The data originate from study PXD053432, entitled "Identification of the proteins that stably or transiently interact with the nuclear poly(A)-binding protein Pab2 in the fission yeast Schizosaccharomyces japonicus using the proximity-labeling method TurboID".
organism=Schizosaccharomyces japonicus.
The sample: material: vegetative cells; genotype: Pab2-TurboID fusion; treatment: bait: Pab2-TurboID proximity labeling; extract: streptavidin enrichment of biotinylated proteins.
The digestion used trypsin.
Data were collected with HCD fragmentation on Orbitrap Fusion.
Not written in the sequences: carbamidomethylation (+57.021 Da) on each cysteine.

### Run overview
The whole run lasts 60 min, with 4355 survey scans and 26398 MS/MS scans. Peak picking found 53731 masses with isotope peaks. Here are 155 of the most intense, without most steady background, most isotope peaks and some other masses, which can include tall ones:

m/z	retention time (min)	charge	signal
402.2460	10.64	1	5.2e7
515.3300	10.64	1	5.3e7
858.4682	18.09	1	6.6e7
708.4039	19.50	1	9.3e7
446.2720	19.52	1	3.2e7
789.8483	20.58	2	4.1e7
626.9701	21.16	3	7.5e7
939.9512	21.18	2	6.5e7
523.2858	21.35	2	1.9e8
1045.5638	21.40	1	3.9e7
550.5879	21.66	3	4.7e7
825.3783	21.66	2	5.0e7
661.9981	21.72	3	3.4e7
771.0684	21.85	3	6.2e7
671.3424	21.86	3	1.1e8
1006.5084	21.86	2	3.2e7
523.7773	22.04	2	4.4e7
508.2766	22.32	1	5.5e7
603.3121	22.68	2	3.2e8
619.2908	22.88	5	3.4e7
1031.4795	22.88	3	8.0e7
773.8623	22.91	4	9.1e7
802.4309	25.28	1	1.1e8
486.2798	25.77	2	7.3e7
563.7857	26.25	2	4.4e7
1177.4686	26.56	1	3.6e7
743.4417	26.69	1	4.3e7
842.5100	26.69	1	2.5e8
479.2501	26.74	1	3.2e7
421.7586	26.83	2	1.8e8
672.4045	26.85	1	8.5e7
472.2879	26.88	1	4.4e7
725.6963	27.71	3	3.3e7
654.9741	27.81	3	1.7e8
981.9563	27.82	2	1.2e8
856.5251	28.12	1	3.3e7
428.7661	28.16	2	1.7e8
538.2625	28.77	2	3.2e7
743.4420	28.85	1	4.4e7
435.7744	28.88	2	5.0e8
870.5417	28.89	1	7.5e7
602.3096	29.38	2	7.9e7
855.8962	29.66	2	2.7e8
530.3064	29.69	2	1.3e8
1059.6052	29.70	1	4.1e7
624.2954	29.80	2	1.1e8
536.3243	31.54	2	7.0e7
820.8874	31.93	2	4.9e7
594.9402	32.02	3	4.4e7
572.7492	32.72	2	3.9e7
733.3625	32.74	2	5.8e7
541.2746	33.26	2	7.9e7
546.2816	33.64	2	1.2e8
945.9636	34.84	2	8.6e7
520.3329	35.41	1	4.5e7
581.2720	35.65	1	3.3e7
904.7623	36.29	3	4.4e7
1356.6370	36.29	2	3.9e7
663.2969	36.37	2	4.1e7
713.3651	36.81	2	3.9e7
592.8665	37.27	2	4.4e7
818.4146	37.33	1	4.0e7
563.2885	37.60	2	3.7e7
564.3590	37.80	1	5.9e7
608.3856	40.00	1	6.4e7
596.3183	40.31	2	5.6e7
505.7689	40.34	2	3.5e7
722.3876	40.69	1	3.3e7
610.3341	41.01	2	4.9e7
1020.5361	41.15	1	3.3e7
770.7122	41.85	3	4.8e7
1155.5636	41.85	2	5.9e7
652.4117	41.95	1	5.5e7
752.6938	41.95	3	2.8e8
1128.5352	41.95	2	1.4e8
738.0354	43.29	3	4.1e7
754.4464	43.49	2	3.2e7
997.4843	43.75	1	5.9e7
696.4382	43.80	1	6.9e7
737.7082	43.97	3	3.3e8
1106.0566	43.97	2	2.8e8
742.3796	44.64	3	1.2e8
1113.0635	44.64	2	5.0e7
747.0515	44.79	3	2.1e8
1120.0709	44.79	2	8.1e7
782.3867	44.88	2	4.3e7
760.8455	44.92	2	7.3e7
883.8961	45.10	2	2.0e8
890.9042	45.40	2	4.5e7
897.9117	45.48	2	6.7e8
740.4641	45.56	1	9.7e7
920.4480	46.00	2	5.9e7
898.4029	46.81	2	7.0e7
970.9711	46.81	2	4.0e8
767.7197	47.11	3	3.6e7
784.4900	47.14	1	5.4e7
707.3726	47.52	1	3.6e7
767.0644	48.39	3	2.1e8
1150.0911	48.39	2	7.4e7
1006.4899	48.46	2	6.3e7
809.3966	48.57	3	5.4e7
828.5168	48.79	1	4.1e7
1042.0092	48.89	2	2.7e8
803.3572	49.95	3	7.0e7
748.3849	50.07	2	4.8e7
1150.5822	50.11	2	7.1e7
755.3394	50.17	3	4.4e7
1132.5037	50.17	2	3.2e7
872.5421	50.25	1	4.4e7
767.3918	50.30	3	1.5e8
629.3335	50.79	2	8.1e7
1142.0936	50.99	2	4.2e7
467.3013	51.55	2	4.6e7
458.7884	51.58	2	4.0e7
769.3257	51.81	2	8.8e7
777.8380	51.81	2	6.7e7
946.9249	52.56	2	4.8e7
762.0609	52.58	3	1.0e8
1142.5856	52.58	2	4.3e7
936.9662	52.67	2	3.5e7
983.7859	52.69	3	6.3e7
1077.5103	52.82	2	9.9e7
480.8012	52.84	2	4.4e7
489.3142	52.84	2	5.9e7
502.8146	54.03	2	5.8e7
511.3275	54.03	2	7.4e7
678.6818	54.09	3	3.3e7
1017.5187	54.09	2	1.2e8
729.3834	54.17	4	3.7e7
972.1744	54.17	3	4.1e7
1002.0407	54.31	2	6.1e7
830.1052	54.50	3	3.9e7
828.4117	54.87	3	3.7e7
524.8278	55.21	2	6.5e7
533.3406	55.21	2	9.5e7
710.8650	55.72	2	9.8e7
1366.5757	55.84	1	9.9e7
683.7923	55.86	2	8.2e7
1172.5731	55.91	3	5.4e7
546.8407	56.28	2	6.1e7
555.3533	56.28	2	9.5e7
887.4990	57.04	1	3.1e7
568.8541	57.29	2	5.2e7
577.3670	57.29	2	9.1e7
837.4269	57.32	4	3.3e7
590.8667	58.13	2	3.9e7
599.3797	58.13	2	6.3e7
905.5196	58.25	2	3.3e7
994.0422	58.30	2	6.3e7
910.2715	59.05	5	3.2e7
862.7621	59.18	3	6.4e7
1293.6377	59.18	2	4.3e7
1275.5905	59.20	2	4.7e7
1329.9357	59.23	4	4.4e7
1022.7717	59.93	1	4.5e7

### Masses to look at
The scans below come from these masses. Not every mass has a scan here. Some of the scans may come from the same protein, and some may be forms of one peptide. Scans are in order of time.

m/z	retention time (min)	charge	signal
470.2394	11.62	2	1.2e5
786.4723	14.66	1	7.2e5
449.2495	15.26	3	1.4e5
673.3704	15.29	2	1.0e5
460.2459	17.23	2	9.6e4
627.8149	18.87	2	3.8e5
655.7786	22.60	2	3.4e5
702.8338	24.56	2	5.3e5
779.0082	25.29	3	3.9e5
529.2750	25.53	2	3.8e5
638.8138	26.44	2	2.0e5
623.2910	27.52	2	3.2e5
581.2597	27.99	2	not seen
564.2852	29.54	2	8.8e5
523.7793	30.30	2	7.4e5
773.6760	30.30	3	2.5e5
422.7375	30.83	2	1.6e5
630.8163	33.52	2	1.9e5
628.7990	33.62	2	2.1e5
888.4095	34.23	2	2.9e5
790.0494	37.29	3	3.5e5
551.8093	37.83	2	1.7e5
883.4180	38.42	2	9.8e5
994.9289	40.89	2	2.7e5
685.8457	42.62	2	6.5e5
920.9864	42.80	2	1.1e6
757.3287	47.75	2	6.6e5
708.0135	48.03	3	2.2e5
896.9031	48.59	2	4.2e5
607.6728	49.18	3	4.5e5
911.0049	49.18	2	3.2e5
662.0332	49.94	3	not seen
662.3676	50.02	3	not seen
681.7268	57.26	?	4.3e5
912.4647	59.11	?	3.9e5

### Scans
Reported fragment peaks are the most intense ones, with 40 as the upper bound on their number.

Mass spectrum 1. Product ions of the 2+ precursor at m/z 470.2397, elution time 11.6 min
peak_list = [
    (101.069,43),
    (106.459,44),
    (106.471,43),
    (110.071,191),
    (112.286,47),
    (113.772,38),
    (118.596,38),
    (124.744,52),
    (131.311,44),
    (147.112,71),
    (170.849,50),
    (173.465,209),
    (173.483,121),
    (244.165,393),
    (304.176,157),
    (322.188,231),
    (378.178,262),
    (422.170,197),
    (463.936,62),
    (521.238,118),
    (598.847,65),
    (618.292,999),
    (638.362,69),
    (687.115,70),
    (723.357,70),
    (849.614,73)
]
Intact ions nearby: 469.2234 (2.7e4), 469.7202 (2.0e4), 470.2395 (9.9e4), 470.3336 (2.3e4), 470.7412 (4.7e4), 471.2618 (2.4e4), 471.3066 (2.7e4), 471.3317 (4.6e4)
Peptide matches:
1. ALHPVCDK [95%]
Protein: asparagine synthase (glutamine-hydrolyzing) (asn1, B6K745)
Peak assignments:
ion	m/z
y1	147.112
y3	422.170
y4	521.238
y5	618.292
y6^2+	378.178
b3	322.188
b3-H2O	304.176
Imm-H	110.071

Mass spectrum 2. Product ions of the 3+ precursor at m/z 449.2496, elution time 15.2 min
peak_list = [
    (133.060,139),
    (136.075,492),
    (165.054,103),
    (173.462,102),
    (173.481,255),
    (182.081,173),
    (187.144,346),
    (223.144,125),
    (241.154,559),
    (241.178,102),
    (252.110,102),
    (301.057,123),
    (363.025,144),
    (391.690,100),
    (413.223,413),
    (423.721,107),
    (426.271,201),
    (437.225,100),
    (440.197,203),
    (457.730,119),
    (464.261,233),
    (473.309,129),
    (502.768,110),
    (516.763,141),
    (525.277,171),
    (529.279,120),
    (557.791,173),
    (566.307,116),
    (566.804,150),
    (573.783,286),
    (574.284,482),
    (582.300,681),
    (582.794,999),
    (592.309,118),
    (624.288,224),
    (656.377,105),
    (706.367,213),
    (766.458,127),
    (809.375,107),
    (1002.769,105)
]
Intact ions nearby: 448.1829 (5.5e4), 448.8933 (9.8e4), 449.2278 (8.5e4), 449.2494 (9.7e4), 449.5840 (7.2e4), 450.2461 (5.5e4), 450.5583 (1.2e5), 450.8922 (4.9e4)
Peptide matches:
1. TLNHNHGVIAAAK [90%]
Protein: 3'(2'),5'-bisphosphate nucleotidase (tol1, B6JYN5)
Peak assignments:
ion	m/z
y5	473.309
y8	766.458
y11^2+	566.307
b8^2+	437.225
b10^2+	529.279
y11-NH3^2+	557.791
a2	187.144
y11^2+ isotope	566.804

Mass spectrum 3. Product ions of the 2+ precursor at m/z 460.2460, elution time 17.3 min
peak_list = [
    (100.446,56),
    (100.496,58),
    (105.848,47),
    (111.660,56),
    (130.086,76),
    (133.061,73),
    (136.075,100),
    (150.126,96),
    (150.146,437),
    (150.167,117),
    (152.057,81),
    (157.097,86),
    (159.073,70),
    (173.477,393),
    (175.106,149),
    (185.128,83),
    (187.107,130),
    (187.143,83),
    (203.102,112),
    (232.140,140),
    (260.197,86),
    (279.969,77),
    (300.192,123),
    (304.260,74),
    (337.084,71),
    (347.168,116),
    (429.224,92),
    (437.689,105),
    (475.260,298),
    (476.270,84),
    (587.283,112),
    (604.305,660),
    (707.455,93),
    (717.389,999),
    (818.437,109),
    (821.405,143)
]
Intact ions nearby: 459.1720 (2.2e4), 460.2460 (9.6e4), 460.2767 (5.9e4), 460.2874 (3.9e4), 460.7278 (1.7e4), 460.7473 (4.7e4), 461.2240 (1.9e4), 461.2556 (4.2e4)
Peptide matches:
1. TTLENSVR [98%]
Protein: asparagine synthase (glutamine-hydrolyzing) (asn1, B6K745)
Peak assignments:
ion	m/z
y4	475.260
y5	604.305
y6	717.389
y7	818.437
b2	203.102
y5-NH3	587.283
a2	175.106
internal SV	187.107

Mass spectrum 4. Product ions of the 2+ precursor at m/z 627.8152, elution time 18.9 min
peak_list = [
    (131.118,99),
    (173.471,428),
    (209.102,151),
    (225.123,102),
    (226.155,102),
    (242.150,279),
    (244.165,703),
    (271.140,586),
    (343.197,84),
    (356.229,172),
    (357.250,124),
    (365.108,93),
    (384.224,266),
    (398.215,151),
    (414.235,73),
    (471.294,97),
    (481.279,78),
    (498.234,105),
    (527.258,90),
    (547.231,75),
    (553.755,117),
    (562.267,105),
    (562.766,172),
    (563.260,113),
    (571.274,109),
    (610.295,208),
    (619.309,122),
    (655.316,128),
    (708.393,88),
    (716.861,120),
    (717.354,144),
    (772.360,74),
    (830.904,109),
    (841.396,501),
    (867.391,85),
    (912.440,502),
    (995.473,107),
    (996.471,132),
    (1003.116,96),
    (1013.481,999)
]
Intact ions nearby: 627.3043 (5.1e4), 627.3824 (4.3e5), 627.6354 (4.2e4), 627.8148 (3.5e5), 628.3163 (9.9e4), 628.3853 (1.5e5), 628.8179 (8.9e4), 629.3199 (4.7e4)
Peptide matches:
1. LQTAWQEHNK [99%]
Protein: RNA-binding protein Cip2 (cip2, B6JVZ8)
Peak assignments:
ion	m/z
y3	398.215
y4	527.258
y5	655.316
y6	841.396
y7	912.440
y8	1013.481
y9^2+	571.274
b2	242.150
b3	343.197
b4	414.235
y8-H2O	995.473
y8-H2O^2+	498.234
y9-H2O^2+	562.267
y9-NH3^2+	562.766
b2-NH3	225.123
y8-H2O isotope	996.471

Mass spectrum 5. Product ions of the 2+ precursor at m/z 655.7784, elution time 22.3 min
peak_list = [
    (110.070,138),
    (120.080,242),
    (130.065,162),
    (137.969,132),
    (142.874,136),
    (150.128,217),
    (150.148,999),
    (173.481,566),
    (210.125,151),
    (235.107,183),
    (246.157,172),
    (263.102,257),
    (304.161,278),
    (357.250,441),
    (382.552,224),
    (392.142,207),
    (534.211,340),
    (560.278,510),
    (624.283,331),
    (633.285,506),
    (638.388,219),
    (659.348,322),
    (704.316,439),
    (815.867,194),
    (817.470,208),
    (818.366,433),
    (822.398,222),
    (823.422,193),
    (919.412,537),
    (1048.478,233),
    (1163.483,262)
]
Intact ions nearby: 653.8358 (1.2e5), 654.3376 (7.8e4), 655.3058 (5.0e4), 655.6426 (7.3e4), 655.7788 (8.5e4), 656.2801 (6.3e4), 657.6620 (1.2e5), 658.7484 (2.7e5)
Peptide matches:
1. FDETNAVDDER [99%]
Protein: RNA-binding protein Cip2 (cip2, B6JVZ8)
Peak assignments:
ion	m/z
y2	304.161
y4	534.211
y5	633.285
y6	704.316
y7	818.366
y8	919.412
y10	1163.483
b2	263.102
b3	392.142
a2	235.107
Imm-F	120.080

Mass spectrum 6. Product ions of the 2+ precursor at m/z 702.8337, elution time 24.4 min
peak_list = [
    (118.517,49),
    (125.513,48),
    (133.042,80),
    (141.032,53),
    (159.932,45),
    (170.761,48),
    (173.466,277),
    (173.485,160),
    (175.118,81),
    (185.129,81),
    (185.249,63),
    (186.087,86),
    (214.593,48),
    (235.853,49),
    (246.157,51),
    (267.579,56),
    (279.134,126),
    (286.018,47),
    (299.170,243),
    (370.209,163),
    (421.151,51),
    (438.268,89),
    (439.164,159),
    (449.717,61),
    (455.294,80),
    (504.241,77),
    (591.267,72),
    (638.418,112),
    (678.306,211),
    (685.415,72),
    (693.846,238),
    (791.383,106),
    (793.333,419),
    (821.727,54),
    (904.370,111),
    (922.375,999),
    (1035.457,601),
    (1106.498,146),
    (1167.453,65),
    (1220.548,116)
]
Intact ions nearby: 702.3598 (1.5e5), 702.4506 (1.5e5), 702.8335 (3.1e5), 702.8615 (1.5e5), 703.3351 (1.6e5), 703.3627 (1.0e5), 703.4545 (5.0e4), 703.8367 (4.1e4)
Peptide matches:
1. LANALEDSSEEAR [99%]
Protein: asparagine synthase (glutamine-hydrolyzing) (asn1, B6K745)
Peak assignments:
ion	m/z
y1	175.118
y2	246.157
y4	504.241
y6	678.306
y7	793.333
y8	922.375
y9	1035.457
y10	1106.498
y11	1220.548
b2	185.129
b3	299.170
b4	370.209
y8-H2O	904.370
internal AN	186.087

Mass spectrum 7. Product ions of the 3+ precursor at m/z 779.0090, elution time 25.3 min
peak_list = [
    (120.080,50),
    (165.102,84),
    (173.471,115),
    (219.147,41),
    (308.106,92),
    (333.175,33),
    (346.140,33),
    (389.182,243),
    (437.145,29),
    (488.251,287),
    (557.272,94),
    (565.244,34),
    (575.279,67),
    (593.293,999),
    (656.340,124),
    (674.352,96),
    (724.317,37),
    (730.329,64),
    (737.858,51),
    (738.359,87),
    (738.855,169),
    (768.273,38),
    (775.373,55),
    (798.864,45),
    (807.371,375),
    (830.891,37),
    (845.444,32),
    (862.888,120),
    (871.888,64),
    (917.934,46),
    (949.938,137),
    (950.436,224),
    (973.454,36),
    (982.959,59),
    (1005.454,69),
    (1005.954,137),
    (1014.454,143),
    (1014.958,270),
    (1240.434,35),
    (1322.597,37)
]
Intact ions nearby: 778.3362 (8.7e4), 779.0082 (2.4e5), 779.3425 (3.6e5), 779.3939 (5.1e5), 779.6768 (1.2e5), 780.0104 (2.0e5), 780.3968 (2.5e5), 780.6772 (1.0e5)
Peptide matches:
1. FCEGVEPGHSM(+15.99)QDTQEQIAR [90%]
Protein: 3'(2'),5'-bisphosphate nucleotidase (tol1, B6JYN5)
Peak assignments:
ion	m/z
y7	845.444
y11	1322.597
y12^2+	730.329
y14^2+	807.371
y15^2+	871.888
y17^2+	949.938
y18^2+	1014.454
b2	308.106
b3	437.145
y14-CH4SO^2+	775.373
y15-H2O^2+	862.888
y17-CH4SO^2+	917.934
y18-H2O^2+	1005.454
Imm-F	120.080
y17^2+ isotope	950.436
y18-H2O^2+ isotope	1005.954
y18^2+ isotope	1014.958

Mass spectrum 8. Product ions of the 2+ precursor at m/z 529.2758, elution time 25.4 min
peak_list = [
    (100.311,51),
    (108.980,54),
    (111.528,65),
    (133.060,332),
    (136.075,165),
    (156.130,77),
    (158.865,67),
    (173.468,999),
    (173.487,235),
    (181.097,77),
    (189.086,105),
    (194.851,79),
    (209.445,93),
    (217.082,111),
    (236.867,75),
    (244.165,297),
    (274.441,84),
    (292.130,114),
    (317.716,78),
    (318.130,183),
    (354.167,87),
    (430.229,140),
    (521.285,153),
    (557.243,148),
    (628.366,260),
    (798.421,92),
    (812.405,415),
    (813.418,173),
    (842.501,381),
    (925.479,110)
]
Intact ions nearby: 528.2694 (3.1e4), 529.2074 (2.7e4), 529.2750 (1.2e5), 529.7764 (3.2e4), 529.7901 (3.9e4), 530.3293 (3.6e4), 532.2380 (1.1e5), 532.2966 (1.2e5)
Peptide matches:
1. YQAGHIAAIN [90%]
Protein: asparagine synthase (glutamine-hydrolyzing) (asn1, B6K745)
Peak assignments:
ion	m/z
y1	133.060
b2	292.130
b5	557.243
b8	812.405
b9	925.479
Imm-Y	136.075
Probable co-eluting peptide: SETLVVADPK, charge 2, m/z 529.79; its peaks: b2 217.082, y2 244.165, b3 318.130, y4 430.229, y6 628.366, y8 842.501

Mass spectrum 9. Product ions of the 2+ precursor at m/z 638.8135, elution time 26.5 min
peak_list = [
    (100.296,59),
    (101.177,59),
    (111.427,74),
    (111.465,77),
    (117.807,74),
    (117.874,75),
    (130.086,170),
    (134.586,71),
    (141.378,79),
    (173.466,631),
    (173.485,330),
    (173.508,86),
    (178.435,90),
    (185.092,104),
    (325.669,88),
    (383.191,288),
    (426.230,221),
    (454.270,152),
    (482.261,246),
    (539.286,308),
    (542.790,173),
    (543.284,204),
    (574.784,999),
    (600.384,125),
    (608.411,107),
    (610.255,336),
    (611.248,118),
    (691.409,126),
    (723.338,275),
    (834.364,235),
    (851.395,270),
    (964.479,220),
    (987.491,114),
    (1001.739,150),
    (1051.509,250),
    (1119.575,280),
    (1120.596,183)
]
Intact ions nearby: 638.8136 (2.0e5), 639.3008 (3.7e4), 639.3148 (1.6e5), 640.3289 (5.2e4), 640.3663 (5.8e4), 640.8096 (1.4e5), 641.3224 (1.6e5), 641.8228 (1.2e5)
Peptide matches:
1. GAPSLQLSDNM(+15.99)K [99%]
Protein: RNA-binding protein Cip2 (cip2, B6JVZ8)
Peak assignments:
ion	m/z
y5	610.255
y6	723.338
y7	851.395
y8	964.479
y9	1051.509
y10^2+	574.784
b5	426.230
y1-NH3	130.086
y7-NH3	834.364
y10-CH4SO^2+	542.790

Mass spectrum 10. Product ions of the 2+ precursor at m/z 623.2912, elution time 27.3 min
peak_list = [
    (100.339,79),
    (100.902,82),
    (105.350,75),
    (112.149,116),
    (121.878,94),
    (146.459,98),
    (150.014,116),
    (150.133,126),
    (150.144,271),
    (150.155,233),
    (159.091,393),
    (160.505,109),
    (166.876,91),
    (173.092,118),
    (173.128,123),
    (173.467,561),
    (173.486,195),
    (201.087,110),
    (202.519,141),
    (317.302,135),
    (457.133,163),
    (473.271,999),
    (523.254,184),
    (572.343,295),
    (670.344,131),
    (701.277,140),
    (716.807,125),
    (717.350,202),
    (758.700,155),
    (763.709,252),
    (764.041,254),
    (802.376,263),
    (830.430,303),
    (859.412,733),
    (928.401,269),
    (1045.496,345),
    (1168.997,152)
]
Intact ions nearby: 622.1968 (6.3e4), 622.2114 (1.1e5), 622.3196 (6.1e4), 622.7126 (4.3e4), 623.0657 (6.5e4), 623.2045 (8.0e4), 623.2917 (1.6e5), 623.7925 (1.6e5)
Peptide matches:
1. AEWGDDVPQTK [90%]
Protein: asparagine synthase (glutamine-hydrolyzing) (asn1, B6K745)
Peak assignments:
ion	m/z
y4	473.271
y5	572.343
y8	859.412
y9	1045.496
y9^2+	523.254
b2	201.087
y6-NH3	670.344
a2	173.092
Imm-W	159.091

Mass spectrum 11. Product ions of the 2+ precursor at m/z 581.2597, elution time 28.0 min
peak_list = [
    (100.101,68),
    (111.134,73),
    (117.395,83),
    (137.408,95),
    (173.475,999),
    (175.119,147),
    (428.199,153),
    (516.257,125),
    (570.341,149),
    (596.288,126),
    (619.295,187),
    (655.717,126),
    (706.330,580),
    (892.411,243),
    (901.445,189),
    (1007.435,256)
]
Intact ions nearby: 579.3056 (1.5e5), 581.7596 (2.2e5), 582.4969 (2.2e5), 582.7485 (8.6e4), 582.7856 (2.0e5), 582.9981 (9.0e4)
Peptide matches:
1. GPDWSGNCIR [99%]
Protein: asparagine synthase (glutamine-hydrolyzing) (asn1, B6K745)
Peak assignments:
ion	m/z
y1	175.119
y5	619.295
y6	706.330
y7	892.411
y8	1007.435

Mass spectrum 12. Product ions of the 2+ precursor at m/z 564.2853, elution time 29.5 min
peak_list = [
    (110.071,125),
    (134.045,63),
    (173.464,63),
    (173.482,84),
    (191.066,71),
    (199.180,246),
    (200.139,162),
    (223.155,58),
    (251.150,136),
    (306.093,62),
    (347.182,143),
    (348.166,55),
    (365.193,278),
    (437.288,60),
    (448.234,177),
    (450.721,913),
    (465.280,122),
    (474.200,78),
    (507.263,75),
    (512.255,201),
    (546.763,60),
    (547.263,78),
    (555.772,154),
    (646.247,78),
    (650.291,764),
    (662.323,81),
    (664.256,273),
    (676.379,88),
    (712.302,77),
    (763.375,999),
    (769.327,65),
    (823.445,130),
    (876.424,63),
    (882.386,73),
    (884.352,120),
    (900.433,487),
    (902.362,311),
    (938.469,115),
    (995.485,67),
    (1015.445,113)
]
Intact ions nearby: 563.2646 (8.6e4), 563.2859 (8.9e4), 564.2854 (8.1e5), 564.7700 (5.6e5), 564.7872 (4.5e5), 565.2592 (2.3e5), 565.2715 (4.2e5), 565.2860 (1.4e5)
Peptide matches:
1. NLHLSDCLR [99%]
Protein: asparagine synthase (glutamine-hydrolyzing) (asn1, B6K745)
Peak assignments:
ion	m/z
y3	448.234
y5	650.291
y6	763.375
y7	900.433
y7^2+	450.721
y8^2+	507.263
b3	365.193
b3-H2O	347.182
b3-NH3	348.166
b6-H2O	662.323
a2	200.139
prec-NH3^2+	555.772
internal LH-CO	223.155
internal LH	251.150
Imm-H	110.071

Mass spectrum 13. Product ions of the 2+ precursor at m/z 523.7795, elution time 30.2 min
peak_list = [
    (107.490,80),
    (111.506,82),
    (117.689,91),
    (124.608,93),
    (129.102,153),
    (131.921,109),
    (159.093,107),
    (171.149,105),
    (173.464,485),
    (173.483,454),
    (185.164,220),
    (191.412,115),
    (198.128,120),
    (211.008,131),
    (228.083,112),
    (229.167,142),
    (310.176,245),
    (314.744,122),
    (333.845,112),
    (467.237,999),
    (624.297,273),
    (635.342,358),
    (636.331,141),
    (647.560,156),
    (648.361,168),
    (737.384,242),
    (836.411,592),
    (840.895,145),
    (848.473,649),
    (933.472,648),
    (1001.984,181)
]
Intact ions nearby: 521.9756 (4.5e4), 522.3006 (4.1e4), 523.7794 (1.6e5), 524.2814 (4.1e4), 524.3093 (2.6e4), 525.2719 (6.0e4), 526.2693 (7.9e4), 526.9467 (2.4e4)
Peptide matches:
1. IPSNPIDYK [98%]
Protein: asparagine synthase (glutamine-hydrolyzing) (asn1, B6K745)
Peak assignments:
ion	m/z
y2	310.176
y5	635.342
y7	836.411
y8	933.472
y8^2+	467.237
b7	737.384
y1-H2O	129.102
internal PSNPID	624.297

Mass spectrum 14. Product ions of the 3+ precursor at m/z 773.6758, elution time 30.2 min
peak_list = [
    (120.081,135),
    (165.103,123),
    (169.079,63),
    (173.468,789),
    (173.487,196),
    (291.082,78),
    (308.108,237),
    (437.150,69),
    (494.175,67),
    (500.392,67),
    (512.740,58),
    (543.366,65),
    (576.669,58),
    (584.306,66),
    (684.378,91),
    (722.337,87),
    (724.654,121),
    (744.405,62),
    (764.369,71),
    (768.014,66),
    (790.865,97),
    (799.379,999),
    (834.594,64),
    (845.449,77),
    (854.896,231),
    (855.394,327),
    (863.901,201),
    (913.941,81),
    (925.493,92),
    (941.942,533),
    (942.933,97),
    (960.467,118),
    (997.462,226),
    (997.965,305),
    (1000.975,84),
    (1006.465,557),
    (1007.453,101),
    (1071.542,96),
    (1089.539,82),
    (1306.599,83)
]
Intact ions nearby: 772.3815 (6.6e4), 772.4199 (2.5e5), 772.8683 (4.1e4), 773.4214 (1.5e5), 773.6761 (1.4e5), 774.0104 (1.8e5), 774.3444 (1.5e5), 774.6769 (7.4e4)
Relative to scan 7, this peptide measures about 16.00 Da lighter. Shared peaks include scan 7's b2, b3 and y7. Shifted by that mass, divided by the ion's charge: that scan's y11 to 1306.599, y12^2+ to 722.337, y14^2+ to 799.379, y15^2+ to 863.901, y17^2+ to 941.942.
Peptide matches:
1. FCEGVEPGHSMQDTQEQIAR [99%]
Protein: 3'(2'),5'-bisphosphate nucleotidase (tol1, B6JYN5)
Peak assignments:
ion	m/z
y6	744.405
y7	845.449
y8	960.467
y11	1306.599
y12^2+	722.337
y14^2+	799.379
y15^2+	863.901
y17^2+	941.942
y18^2+	1006.465
y19^3+	724.654
b2	308.108
b3	437.150
b4	494.175
y14-NH3^2+	790.865
y15-H2O^2+	854.896
y15-NH3^2+	855.394
y18-H2O^2+	997.462
y18-NH3^2+	997.965
prec-NH3^3+	768.014
Imm-F	120.081

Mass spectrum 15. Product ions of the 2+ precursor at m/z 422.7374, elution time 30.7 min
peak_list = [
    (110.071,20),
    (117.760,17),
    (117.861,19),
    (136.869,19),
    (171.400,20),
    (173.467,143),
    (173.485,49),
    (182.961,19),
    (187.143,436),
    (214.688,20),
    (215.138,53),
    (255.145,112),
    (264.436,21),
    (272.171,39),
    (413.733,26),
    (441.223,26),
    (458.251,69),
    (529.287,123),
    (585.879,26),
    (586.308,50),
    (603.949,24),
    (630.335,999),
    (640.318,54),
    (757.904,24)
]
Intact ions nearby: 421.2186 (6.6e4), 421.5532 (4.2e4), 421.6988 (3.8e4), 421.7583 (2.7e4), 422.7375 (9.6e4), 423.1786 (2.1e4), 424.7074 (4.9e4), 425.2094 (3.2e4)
Peptide matches:
1. TITAWPR [99%]
Protein: asparagine synthase (glutamine-hydrolyzing) (asn1, B6K745)
Peak assignments:
ion	m/z
y2	272.171
y3	458.251
y4	529.287
y5	630.335
b2	215.138
y2-NH3	255.145
y3-NH3	441.223
a2	187.143
prec-H2O^2+	413.733

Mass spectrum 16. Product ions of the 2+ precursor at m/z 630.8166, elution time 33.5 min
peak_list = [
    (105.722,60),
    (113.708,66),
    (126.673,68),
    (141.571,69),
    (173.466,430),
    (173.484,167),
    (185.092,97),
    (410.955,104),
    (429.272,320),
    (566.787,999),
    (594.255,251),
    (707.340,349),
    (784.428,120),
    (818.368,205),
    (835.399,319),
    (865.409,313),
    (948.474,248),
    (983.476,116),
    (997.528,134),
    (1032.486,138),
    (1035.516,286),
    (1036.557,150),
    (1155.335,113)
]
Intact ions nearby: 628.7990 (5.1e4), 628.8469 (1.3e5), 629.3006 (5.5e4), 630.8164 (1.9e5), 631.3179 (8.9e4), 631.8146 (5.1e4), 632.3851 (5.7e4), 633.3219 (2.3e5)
Compared with scan 9, this peptide measures about 15.99 Da lighter. Shifted by that mass: that scan's y5 to 594.255, y6 to 707.340, y7 to 835.399, y8 to 948.474, y9 to 1035.516.
Peptide matches:
1. GAPSLQLSDNMK [99%]
Protein: RNA-binding protein Cip2 (cip2, B6JVZ8)
Peak assignments:
ion	m/z
y5	594.255
y6	707.340
y7	835.399
y8	948.474
y9	1035.516
y10^2+	566.787
b10	983.476
y7-NH3	818.368
internal PS	185.092

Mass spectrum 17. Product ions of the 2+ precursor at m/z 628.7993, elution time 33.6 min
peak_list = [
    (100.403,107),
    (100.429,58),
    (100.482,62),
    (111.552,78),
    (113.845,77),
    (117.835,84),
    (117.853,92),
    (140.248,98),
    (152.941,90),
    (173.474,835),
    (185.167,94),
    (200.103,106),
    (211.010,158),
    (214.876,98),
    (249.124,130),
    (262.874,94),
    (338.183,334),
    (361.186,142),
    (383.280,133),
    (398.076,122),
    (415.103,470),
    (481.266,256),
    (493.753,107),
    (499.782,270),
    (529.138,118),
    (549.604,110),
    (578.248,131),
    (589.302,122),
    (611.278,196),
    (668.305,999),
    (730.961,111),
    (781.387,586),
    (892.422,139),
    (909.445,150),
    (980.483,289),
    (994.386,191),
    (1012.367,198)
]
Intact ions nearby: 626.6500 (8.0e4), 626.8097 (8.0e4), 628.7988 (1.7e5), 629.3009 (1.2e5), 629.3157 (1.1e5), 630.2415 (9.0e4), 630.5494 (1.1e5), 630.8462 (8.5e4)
Peptide matches:
1. EFAQLGSADYR [99%]
Protein: Hsp90 chaperone protein kinase-targeting subunit (cdc37, B6K715)
Peak assignments:
ion	m/z
y2	338.183
y5	611.278
y6	668.305
y7	781.387
y8	909.445
y9	980.483
b5	589.302
y8-NH3	892.422
a2	249.124

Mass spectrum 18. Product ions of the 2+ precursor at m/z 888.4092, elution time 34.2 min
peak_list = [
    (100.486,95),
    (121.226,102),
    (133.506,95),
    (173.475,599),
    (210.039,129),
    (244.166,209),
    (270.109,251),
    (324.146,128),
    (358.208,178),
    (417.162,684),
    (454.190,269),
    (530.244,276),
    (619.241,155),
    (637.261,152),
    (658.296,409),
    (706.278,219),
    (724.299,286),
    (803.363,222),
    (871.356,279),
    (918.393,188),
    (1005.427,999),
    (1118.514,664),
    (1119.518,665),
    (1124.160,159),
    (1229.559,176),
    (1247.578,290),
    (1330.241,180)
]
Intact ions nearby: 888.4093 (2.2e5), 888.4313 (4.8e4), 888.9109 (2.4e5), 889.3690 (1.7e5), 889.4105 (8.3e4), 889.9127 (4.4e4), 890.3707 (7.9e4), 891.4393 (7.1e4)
Peptide matches:
1. DTAELQISDDQMANPK [99%]
Protein: asparagine synthase (glutamine-hydrolyzing) (asn1, B6K745)
Peak assignments:
ion	m/z
y2	244.166
y3	358.208
y7	803.363
y8	918.393
y9	1005.427
y10	1118.514
b4	417.162
b5	530.244
b6	658.296
y11-NH3	1229.559
b3-H2O	270.109
y10 isotope	1119.518

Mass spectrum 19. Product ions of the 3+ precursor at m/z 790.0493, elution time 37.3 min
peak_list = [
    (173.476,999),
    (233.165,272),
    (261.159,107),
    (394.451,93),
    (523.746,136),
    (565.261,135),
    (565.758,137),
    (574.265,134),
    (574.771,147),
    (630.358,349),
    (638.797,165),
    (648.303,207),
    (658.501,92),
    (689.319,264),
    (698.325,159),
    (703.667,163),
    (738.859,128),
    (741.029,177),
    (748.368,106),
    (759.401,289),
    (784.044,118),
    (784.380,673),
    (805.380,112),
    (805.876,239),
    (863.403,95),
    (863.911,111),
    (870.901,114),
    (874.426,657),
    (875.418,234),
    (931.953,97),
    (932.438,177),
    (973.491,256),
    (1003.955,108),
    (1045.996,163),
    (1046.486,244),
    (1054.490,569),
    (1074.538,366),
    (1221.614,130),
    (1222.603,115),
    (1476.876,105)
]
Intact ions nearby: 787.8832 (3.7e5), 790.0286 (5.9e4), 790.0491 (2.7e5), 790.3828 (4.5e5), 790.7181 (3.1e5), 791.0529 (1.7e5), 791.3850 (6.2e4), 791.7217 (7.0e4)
Peptide matches:
1. FLGTSHHEHTFTVDEGLDAVR [99%]
Protein: asparagine synthase (glutamine-hydrolyzing) (asn1, B6K745)
Peak assignments:
ion	m/z
y6	630.358
y7	759.401
y8	874.426
y9	973.491
y10	1074.538
y11	1221.614
y15^2+	863.403
y16^2+	931.953
y19^2+	1054.490
y20^3+	741.029
b2	261.159
b9	1046.486
b9^2+	523.746
b10^2+	574.265
b12^2+	698.325
b14^2+	805.380
y19-NH3^2+	1045.996
b10-H2O^2+	565.261
b11-H2O^2+	638.797
b12-H2O^2+	689.319
b13-H2O^2+	738.859
a2	233.165
prec-H2O^3+	784.044
prec-NH3^3+	784.380
b10-H2O^2+ isotope	565.758
b10^2+ isotope	574.771
y15^2+ isotope	863.911

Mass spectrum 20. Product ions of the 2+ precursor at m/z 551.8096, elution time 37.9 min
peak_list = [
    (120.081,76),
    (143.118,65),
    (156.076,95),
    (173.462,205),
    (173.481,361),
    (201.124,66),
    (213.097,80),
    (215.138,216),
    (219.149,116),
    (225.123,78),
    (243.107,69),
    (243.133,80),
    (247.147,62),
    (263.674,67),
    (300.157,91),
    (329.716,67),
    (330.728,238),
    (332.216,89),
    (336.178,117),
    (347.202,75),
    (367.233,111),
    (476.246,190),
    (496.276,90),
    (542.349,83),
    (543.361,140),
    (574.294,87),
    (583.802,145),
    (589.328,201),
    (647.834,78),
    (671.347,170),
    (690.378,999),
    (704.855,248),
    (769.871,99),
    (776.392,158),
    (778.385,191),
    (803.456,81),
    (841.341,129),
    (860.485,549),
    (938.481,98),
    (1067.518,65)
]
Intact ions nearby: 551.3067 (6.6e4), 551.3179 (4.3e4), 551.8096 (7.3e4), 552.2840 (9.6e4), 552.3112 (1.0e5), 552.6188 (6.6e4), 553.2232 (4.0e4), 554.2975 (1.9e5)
Peptide matches:
1. ELGITLEATR [99%]
Protein: 3'(2'),5'-bisphosphate nucleotidase (tol1, B6JYN5)
Peak assignments:
ion	m/z
y3	347.202
y4	476.246
y5	589.328
y6	690.378
y7	803.456
y8	860.485
b2	243.133
b3	300.157
b2-H2O	225.123
b5-H2O	496.276
a2	215.138

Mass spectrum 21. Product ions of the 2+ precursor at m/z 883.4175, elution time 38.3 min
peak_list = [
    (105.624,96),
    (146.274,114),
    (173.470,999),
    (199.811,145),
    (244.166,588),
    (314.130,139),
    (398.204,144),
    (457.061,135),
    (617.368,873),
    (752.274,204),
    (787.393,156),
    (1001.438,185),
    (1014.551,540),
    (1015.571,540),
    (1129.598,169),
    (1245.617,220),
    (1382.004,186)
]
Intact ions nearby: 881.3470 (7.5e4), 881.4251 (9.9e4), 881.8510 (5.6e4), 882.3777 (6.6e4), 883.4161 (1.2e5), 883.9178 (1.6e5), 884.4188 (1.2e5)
Peptide matches:
1. AFDTSDDPTAQPYLPK [90%]
Protein: asparagine synthase (glutamine-hydrolyzing) (asn1, B6K745)
Peak assignments:
ion	m/z
y2	244.166
y5	617.368
y9	1014.551
y10	1129.598
b7	752.274
internal PTAQ	398.204

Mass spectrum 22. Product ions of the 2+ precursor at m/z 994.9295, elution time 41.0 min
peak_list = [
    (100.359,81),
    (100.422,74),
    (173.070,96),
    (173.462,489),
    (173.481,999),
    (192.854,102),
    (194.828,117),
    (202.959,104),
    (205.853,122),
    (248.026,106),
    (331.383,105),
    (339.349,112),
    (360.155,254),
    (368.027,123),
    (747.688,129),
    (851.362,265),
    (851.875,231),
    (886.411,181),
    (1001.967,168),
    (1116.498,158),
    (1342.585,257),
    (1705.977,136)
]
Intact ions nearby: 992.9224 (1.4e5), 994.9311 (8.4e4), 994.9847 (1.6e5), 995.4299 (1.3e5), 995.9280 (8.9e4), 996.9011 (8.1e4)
Peptide matches:
1. TGEPFDPETEGVYDNYR [90%]
Protein: T-complex protein 1 subunit zeta (cct6, B6K2B0)
Peak assignments:
ion	m/z
y7	886.411
y9	1116.498
y11	1342.585
y14^2+	851.362

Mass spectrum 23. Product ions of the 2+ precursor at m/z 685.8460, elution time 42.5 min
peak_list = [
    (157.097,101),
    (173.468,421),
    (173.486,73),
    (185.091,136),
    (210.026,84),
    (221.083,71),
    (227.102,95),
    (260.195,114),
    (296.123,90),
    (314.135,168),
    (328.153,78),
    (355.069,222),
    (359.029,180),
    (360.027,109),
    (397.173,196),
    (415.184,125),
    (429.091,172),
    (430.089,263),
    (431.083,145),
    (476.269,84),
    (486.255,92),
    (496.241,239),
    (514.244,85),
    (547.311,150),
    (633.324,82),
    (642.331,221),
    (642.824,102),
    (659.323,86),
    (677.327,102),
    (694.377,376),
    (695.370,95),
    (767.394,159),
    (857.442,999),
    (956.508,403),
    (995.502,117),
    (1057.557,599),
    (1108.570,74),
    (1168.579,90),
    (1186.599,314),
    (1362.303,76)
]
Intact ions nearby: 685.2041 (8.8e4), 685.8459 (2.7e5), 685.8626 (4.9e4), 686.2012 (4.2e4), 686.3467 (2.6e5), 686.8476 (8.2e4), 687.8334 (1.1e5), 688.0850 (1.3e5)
Peptide matches:
1. SPETVYFASELK [99%]
Protein: asparagine synthase (glutamine-hydrolyzing) (asn1, B6K745)
Peak assignments:
ion	m/z
y2	260.195
y4	476.269
y5	547.311
y6	694.377
y7	857.442
y8	956.508
y9	1057.557
y10	1186.599
y11^2+	642.331
b2	185.091
b3	314.135
b4	415.184
b5	514.244
y10-H2O	1168.579
y11-H2O^2+	633.324
b3-H2O	296.123
b4-H2O	397.173
b5-H2O	496.241
a2	157.097
a5	486.255
internal PE	227.102
internal PET	328.153

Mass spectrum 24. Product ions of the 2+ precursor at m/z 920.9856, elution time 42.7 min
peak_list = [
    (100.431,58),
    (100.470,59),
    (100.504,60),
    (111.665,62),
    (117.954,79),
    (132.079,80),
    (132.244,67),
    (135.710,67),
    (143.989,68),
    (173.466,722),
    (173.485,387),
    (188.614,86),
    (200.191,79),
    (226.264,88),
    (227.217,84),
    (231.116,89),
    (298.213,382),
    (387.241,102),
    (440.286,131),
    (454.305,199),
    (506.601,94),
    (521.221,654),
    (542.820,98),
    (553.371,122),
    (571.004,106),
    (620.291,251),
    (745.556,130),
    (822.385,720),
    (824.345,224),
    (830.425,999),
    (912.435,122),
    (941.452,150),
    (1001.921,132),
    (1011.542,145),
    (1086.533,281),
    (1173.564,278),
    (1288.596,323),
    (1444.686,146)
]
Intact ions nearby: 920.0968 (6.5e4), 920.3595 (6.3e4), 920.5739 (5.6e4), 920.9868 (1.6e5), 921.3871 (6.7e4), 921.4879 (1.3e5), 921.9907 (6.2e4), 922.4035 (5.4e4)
Peptide matches:
1. LAIVGVDSGAQPLVSDDGK [99%]
Protein: asparagine synthase (glutamine-hydrolyzing) (asn1, B6K745)
Peak assignments:
ion	m/z
y5	521.221
y6	620.291
y8	830.425
y11	1086.533
y12	1173.564
y13	1288.596
y15	1444.686
b3	298.213
b5	454.305
b6	553.371
b11	1011.542
y9-NH3	941.452

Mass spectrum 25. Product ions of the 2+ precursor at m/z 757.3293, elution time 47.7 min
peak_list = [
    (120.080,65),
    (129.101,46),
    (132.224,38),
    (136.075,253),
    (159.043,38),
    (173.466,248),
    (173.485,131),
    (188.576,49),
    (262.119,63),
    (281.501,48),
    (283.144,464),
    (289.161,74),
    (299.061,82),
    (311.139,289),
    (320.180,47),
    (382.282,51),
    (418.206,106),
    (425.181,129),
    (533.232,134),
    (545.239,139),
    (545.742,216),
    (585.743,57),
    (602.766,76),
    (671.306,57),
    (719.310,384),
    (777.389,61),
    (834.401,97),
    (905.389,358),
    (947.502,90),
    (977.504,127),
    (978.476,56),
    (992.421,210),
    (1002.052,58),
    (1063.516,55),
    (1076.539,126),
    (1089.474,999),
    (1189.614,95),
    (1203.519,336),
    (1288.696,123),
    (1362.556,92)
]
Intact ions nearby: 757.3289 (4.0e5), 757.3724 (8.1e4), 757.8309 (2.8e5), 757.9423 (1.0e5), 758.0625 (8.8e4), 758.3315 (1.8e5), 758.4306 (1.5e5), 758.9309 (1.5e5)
Peptide matches:
1. YFNPSWWDENR [99%]
Protein: asparagine synthase (glutamine-hydrolyzing) (asn1, B6K745)
Peak assignments:
ion	m/z
y2	289.161
y3	418.206
y4	533.232
y5	719.310
y6	905.389
y7	992.421
y8	1089.474
y8^2+	545.239
y9	1203.519
b2	311.139
b3	425.181
a2	283.144
internal FN	262.119
Imm-F	120.080
Imm-Y	136.075

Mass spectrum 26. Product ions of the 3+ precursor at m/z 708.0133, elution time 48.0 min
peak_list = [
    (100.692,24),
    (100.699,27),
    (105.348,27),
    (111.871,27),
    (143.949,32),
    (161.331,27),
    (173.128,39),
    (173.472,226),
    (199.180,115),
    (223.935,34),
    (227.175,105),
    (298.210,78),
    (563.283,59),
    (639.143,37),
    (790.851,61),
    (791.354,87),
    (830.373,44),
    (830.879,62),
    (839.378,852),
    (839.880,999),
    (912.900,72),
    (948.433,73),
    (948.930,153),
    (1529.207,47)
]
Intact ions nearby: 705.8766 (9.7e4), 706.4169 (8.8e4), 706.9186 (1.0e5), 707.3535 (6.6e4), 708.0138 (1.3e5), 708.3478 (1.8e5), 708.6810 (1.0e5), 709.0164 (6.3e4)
Peptide matches:
1. IIAFPPGHFFDSETGETTR [90%]
Protein: asparagine synthase (glutamine-hydrolyzing) (asn1, B6K745)
Peak assignments:
ion	m/z
y5	563.283
y14^2+	790.851
y15^2+	839.378
y16^2+	912.900
y17^2+	948.433
b2	227.175
b3	298.210
y15-H2O^2+	830.373
a2	199.180
y14^2+ isotope	791.354
y15-H2O^2+ isotope	830.879
y15^2+ isotope	839.880
y17^2+ isotope	948.930

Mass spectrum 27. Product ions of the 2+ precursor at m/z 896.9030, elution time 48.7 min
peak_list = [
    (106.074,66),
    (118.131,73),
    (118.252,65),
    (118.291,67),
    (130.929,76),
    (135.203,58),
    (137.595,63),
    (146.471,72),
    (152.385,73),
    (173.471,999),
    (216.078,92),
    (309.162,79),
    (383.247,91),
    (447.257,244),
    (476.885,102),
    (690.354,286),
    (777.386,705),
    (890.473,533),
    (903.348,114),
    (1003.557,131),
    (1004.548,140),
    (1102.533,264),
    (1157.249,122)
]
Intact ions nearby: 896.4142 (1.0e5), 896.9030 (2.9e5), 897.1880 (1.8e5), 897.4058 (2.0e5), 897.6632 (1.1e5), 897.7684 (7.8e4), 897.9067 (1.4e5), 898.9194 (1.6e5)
Peptide matches: no peptide assigned

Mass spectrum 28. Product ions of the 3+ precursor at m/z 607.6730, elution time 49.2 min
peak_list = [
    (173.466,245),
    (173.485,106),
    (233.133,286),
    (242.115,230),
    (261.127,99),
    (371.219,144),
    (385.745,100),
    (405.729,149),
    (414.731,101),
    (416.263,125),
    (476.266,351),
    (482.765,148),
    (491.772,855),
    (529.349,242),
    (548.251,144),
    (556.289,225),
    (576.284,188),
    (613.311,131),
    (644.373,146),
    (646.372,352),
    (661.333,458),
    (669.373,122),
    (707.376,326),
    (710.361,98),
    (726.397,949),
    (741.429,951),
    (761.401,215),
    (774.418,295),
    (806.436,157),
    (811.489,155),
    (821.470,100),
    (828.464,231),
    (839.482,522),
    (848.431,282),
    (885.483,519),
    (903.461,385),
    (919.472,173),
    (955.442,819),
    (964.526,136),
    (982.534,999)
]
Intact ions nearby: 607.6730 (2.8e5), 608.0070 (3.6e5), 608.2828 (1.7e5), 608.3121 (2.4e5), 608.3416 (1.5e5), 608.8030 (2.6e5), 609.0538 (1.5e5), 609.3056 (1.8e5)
Peptide matches:
1. LHSFAIGLPGSPDLVAAR [99%]
Protein: asparagine synthase (glutamine-hydrolyzing) (asn1, B6K745)
Peak assignments:
ion	m/z
y4	416.263
y5	529.349
y6	644.373
y7	741.429
y7^2+	371.219
y8	828.464
y8^2+	414.731
y9	885.483
y10	982.534
y10^2+	491.772
b5	556.289
b6	669.373
b7	726.397
b8	839.482
y8-H2O^2+	405.729
y10-H2O	964.526
y10-H2O^2+	482.765
b8-H2O	821.470
a8	811.489
internal PGS	242.115

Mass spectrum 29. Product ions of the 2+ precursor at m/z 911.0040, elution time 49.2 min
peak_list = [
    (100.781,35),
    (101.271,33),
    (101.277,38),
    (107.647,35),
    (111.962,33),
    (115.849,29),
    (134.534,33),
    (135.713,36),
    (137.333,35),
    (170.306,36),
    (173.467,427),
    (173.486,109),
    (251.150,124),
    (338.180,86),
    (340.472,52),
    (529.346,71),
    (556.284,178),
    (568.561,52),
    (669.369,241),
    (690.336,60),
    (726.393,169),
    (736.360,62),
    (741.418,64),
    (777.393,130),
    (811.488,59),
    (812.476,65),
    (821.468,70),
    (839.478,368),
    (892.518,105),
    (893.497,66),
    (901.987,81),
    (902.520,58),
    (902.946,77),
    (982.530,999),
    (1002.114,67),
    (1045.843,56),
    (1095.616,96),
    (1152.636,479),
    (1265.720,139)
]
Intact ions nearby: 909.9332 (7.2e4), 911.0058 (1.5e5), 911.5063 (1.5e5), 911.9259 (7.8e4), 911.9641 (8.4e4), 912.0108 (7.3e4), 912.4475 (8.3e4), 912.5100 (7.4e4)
The same neutral mass as scan 28, at another charge and at about the same time. Recurring here: scan 28's b5, b6, b7, b8, y5, y7 and y10.
Peptide matches:
1. LHSFAIGLPGSPDLVAAR [90%]
Protein: asparagine synthase (glutamine-hydrolyzing) (asn1, B6K745)
Peak assignments:
ion	m/z
y5	529.346
y7	741.418
y10	982.530
y11	1095.616
y12	1152.636
y13	1265.720
b2	251.150
b3	338.180
b5	556.284
b6	669.369
b7	726.393
b8	839.478
b8-H2O	821.468

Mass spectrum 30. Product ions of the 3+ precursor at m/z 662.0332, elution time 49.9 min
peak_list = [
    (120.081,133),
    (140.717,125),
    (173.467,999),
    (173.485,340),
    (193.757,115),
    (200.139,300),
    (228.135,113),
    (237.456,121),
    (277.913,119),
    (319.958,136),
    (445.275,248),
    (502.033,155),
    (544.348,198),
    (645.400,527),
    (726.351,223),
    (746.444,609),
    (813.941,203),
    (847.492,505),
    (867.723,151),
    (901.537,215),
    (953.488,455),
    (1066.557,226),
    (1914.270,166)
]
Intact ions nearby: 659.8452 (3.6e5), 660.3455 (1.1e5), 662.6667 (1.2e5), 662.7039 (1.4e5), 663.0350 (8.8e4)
Peptide matches:
1. NLIFHNVDLATTTVGQLK [90%]
Protein: Eukaryotic protein (aim29, B6K7M5)
Peak assignments:
ion	m/z
y4	445.275
y5	544.348
y6	645.400
y7	746.444
y8	847.492
b2	228.135
b8	953.488
a2	200.139
Imm-F	120.081

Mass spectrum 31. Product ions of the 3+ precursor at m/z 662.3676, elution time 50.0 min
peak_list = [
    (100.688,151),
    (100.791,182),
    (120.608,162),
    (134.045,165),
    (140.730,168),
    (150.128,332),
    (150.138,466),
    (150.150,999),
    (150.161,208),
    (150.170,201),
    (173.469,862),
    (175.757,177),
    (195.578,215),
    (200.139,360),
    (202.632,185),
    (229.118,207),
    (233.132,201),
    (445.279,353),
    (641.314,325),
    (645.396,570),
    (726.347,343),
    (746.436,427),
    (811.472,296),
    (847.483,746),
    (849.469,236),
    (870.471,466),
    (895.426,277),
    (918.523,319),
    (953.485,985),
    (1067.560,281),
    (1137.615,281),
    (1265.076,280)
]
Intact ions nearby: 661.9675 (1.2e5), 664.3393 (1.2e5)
Peptide matches:
1. NLIFHNVDLATTTVGQLK as its M+1 isotope [90%]
Protein: Eukaryotic protein (aim29, B6K7M5)
Peak assignments:
ion	m/z
y4	445.279
y6	645.396
y7	746.436
y8	847.483
y9	918.523
b8	953.485
b10	1137.615
y16-NH3^2+	870.471
a2	200.139

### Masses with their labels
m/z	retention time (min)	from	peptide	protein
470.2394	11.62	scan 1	ALHPVCDK	asn1
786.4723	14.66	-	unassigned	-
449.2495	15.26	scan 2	TLNHNHGVIAAAK	tol1
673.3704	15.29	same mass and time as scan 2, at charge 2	TLNHNHGVIAAAK	tol1
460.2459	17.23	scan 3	TTLENSVR	asn1
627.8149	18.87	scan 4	LQTAWQEHNK	cip2
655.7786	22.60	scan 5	FDETNAVDDER	cip2
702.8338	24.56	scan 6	LANALEDSSEEAR	asn1
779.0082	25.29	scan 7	FCEGVEPGHSM(+15.99)QDTQEQIAR	tol1
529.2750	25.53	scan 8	YQAGHIAAIN	asn1
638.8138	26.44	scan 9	GAPSLQLSDNM(+15.99)K	cip2
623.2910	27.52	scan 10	AEWGDDVPQTK	asn1
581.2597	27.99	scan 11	GPDWSGNCIR	asn1
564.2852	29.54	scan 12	NLHLSDCLR	asn1
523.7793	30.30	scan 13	IPSNPIDYK	asn1
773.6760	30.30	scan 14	FCEGVEPGHSMQDTQEQIAR	tol1
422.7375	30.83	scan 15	TITAWPR	asn1
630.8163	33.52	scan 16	GAPSLQLSDNMK	cip2
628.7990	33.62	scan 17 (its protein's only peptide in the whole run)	EFAQLGSADYR	cdc37 (rests on one peptide)
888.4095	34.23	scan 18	DTAELQISDDQMANPK	asn1
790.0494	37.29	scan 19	FLGTSHHEHTFTVDEGLDAVR	asn1
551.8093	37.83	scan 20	ELGITLEATR	tol1
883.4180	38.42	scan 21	AFDTSDDPTAQPYLPK	asn1
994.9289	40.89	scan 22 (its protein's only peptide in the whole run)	TGEPFDPETEGVYDNYR	cct6 (rests on one peptide)
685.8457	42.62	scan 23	SPETVYFASELK	asn1
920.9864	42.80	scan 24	LAIVGVDSGAQPLVSDDGK	asn1
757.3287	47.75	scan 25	YFNPSWWDENR	asn1
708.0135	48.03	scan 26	IIAFPPGHFFDSETGETTR	asn1
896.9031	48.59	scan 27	unassigned	-
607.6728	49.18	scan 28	LHSFAIGLPGSPDLVAAR	asn1
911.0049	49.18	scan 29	LHSFAIGLPGSPDLVAAR	asn1
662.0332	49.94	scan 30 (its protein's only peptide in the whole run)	NLIFHNVDLATTTVGQLK	aim29 (rests on one peptide)
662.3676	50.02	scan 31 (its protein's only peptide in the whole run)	NLIFHNVDLATTTVGQLK as its M+1 isotope	aim29 (rests on one peptide)
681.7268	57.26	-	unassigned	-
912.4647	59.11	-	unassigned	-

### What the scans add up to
- Scans 1, 3, 6, 8, 10, 11, 12, 13, 15, 18, 19, 21, 23, 24, 25, 26, 28 and 29: 17 peptides of asparagine synthase (glutamine-hydrolyzing) (asn1, B6K745). These scans cover residues 32-41, 51-69, 154-212, 216-223, 256-293, 298-318, 388-396, 444-459, 483-509 and 549-558 of its 558 residues.
- Scans 2, 7, 14 and 20: 3 peptides of 3'(2'),5'-bisphosphate nucleotidase (tol1, B6JYN5). These scans cover residues 226-255 and 318-330 of its 352 residues.
- Scans 4, 5, 9 and 16: 3 peptides of RNA-binding protein Cip2 (cip2, B6JVZ8). These scans cover residues 50-60, 143-152 and 482-493 of its 539 residues.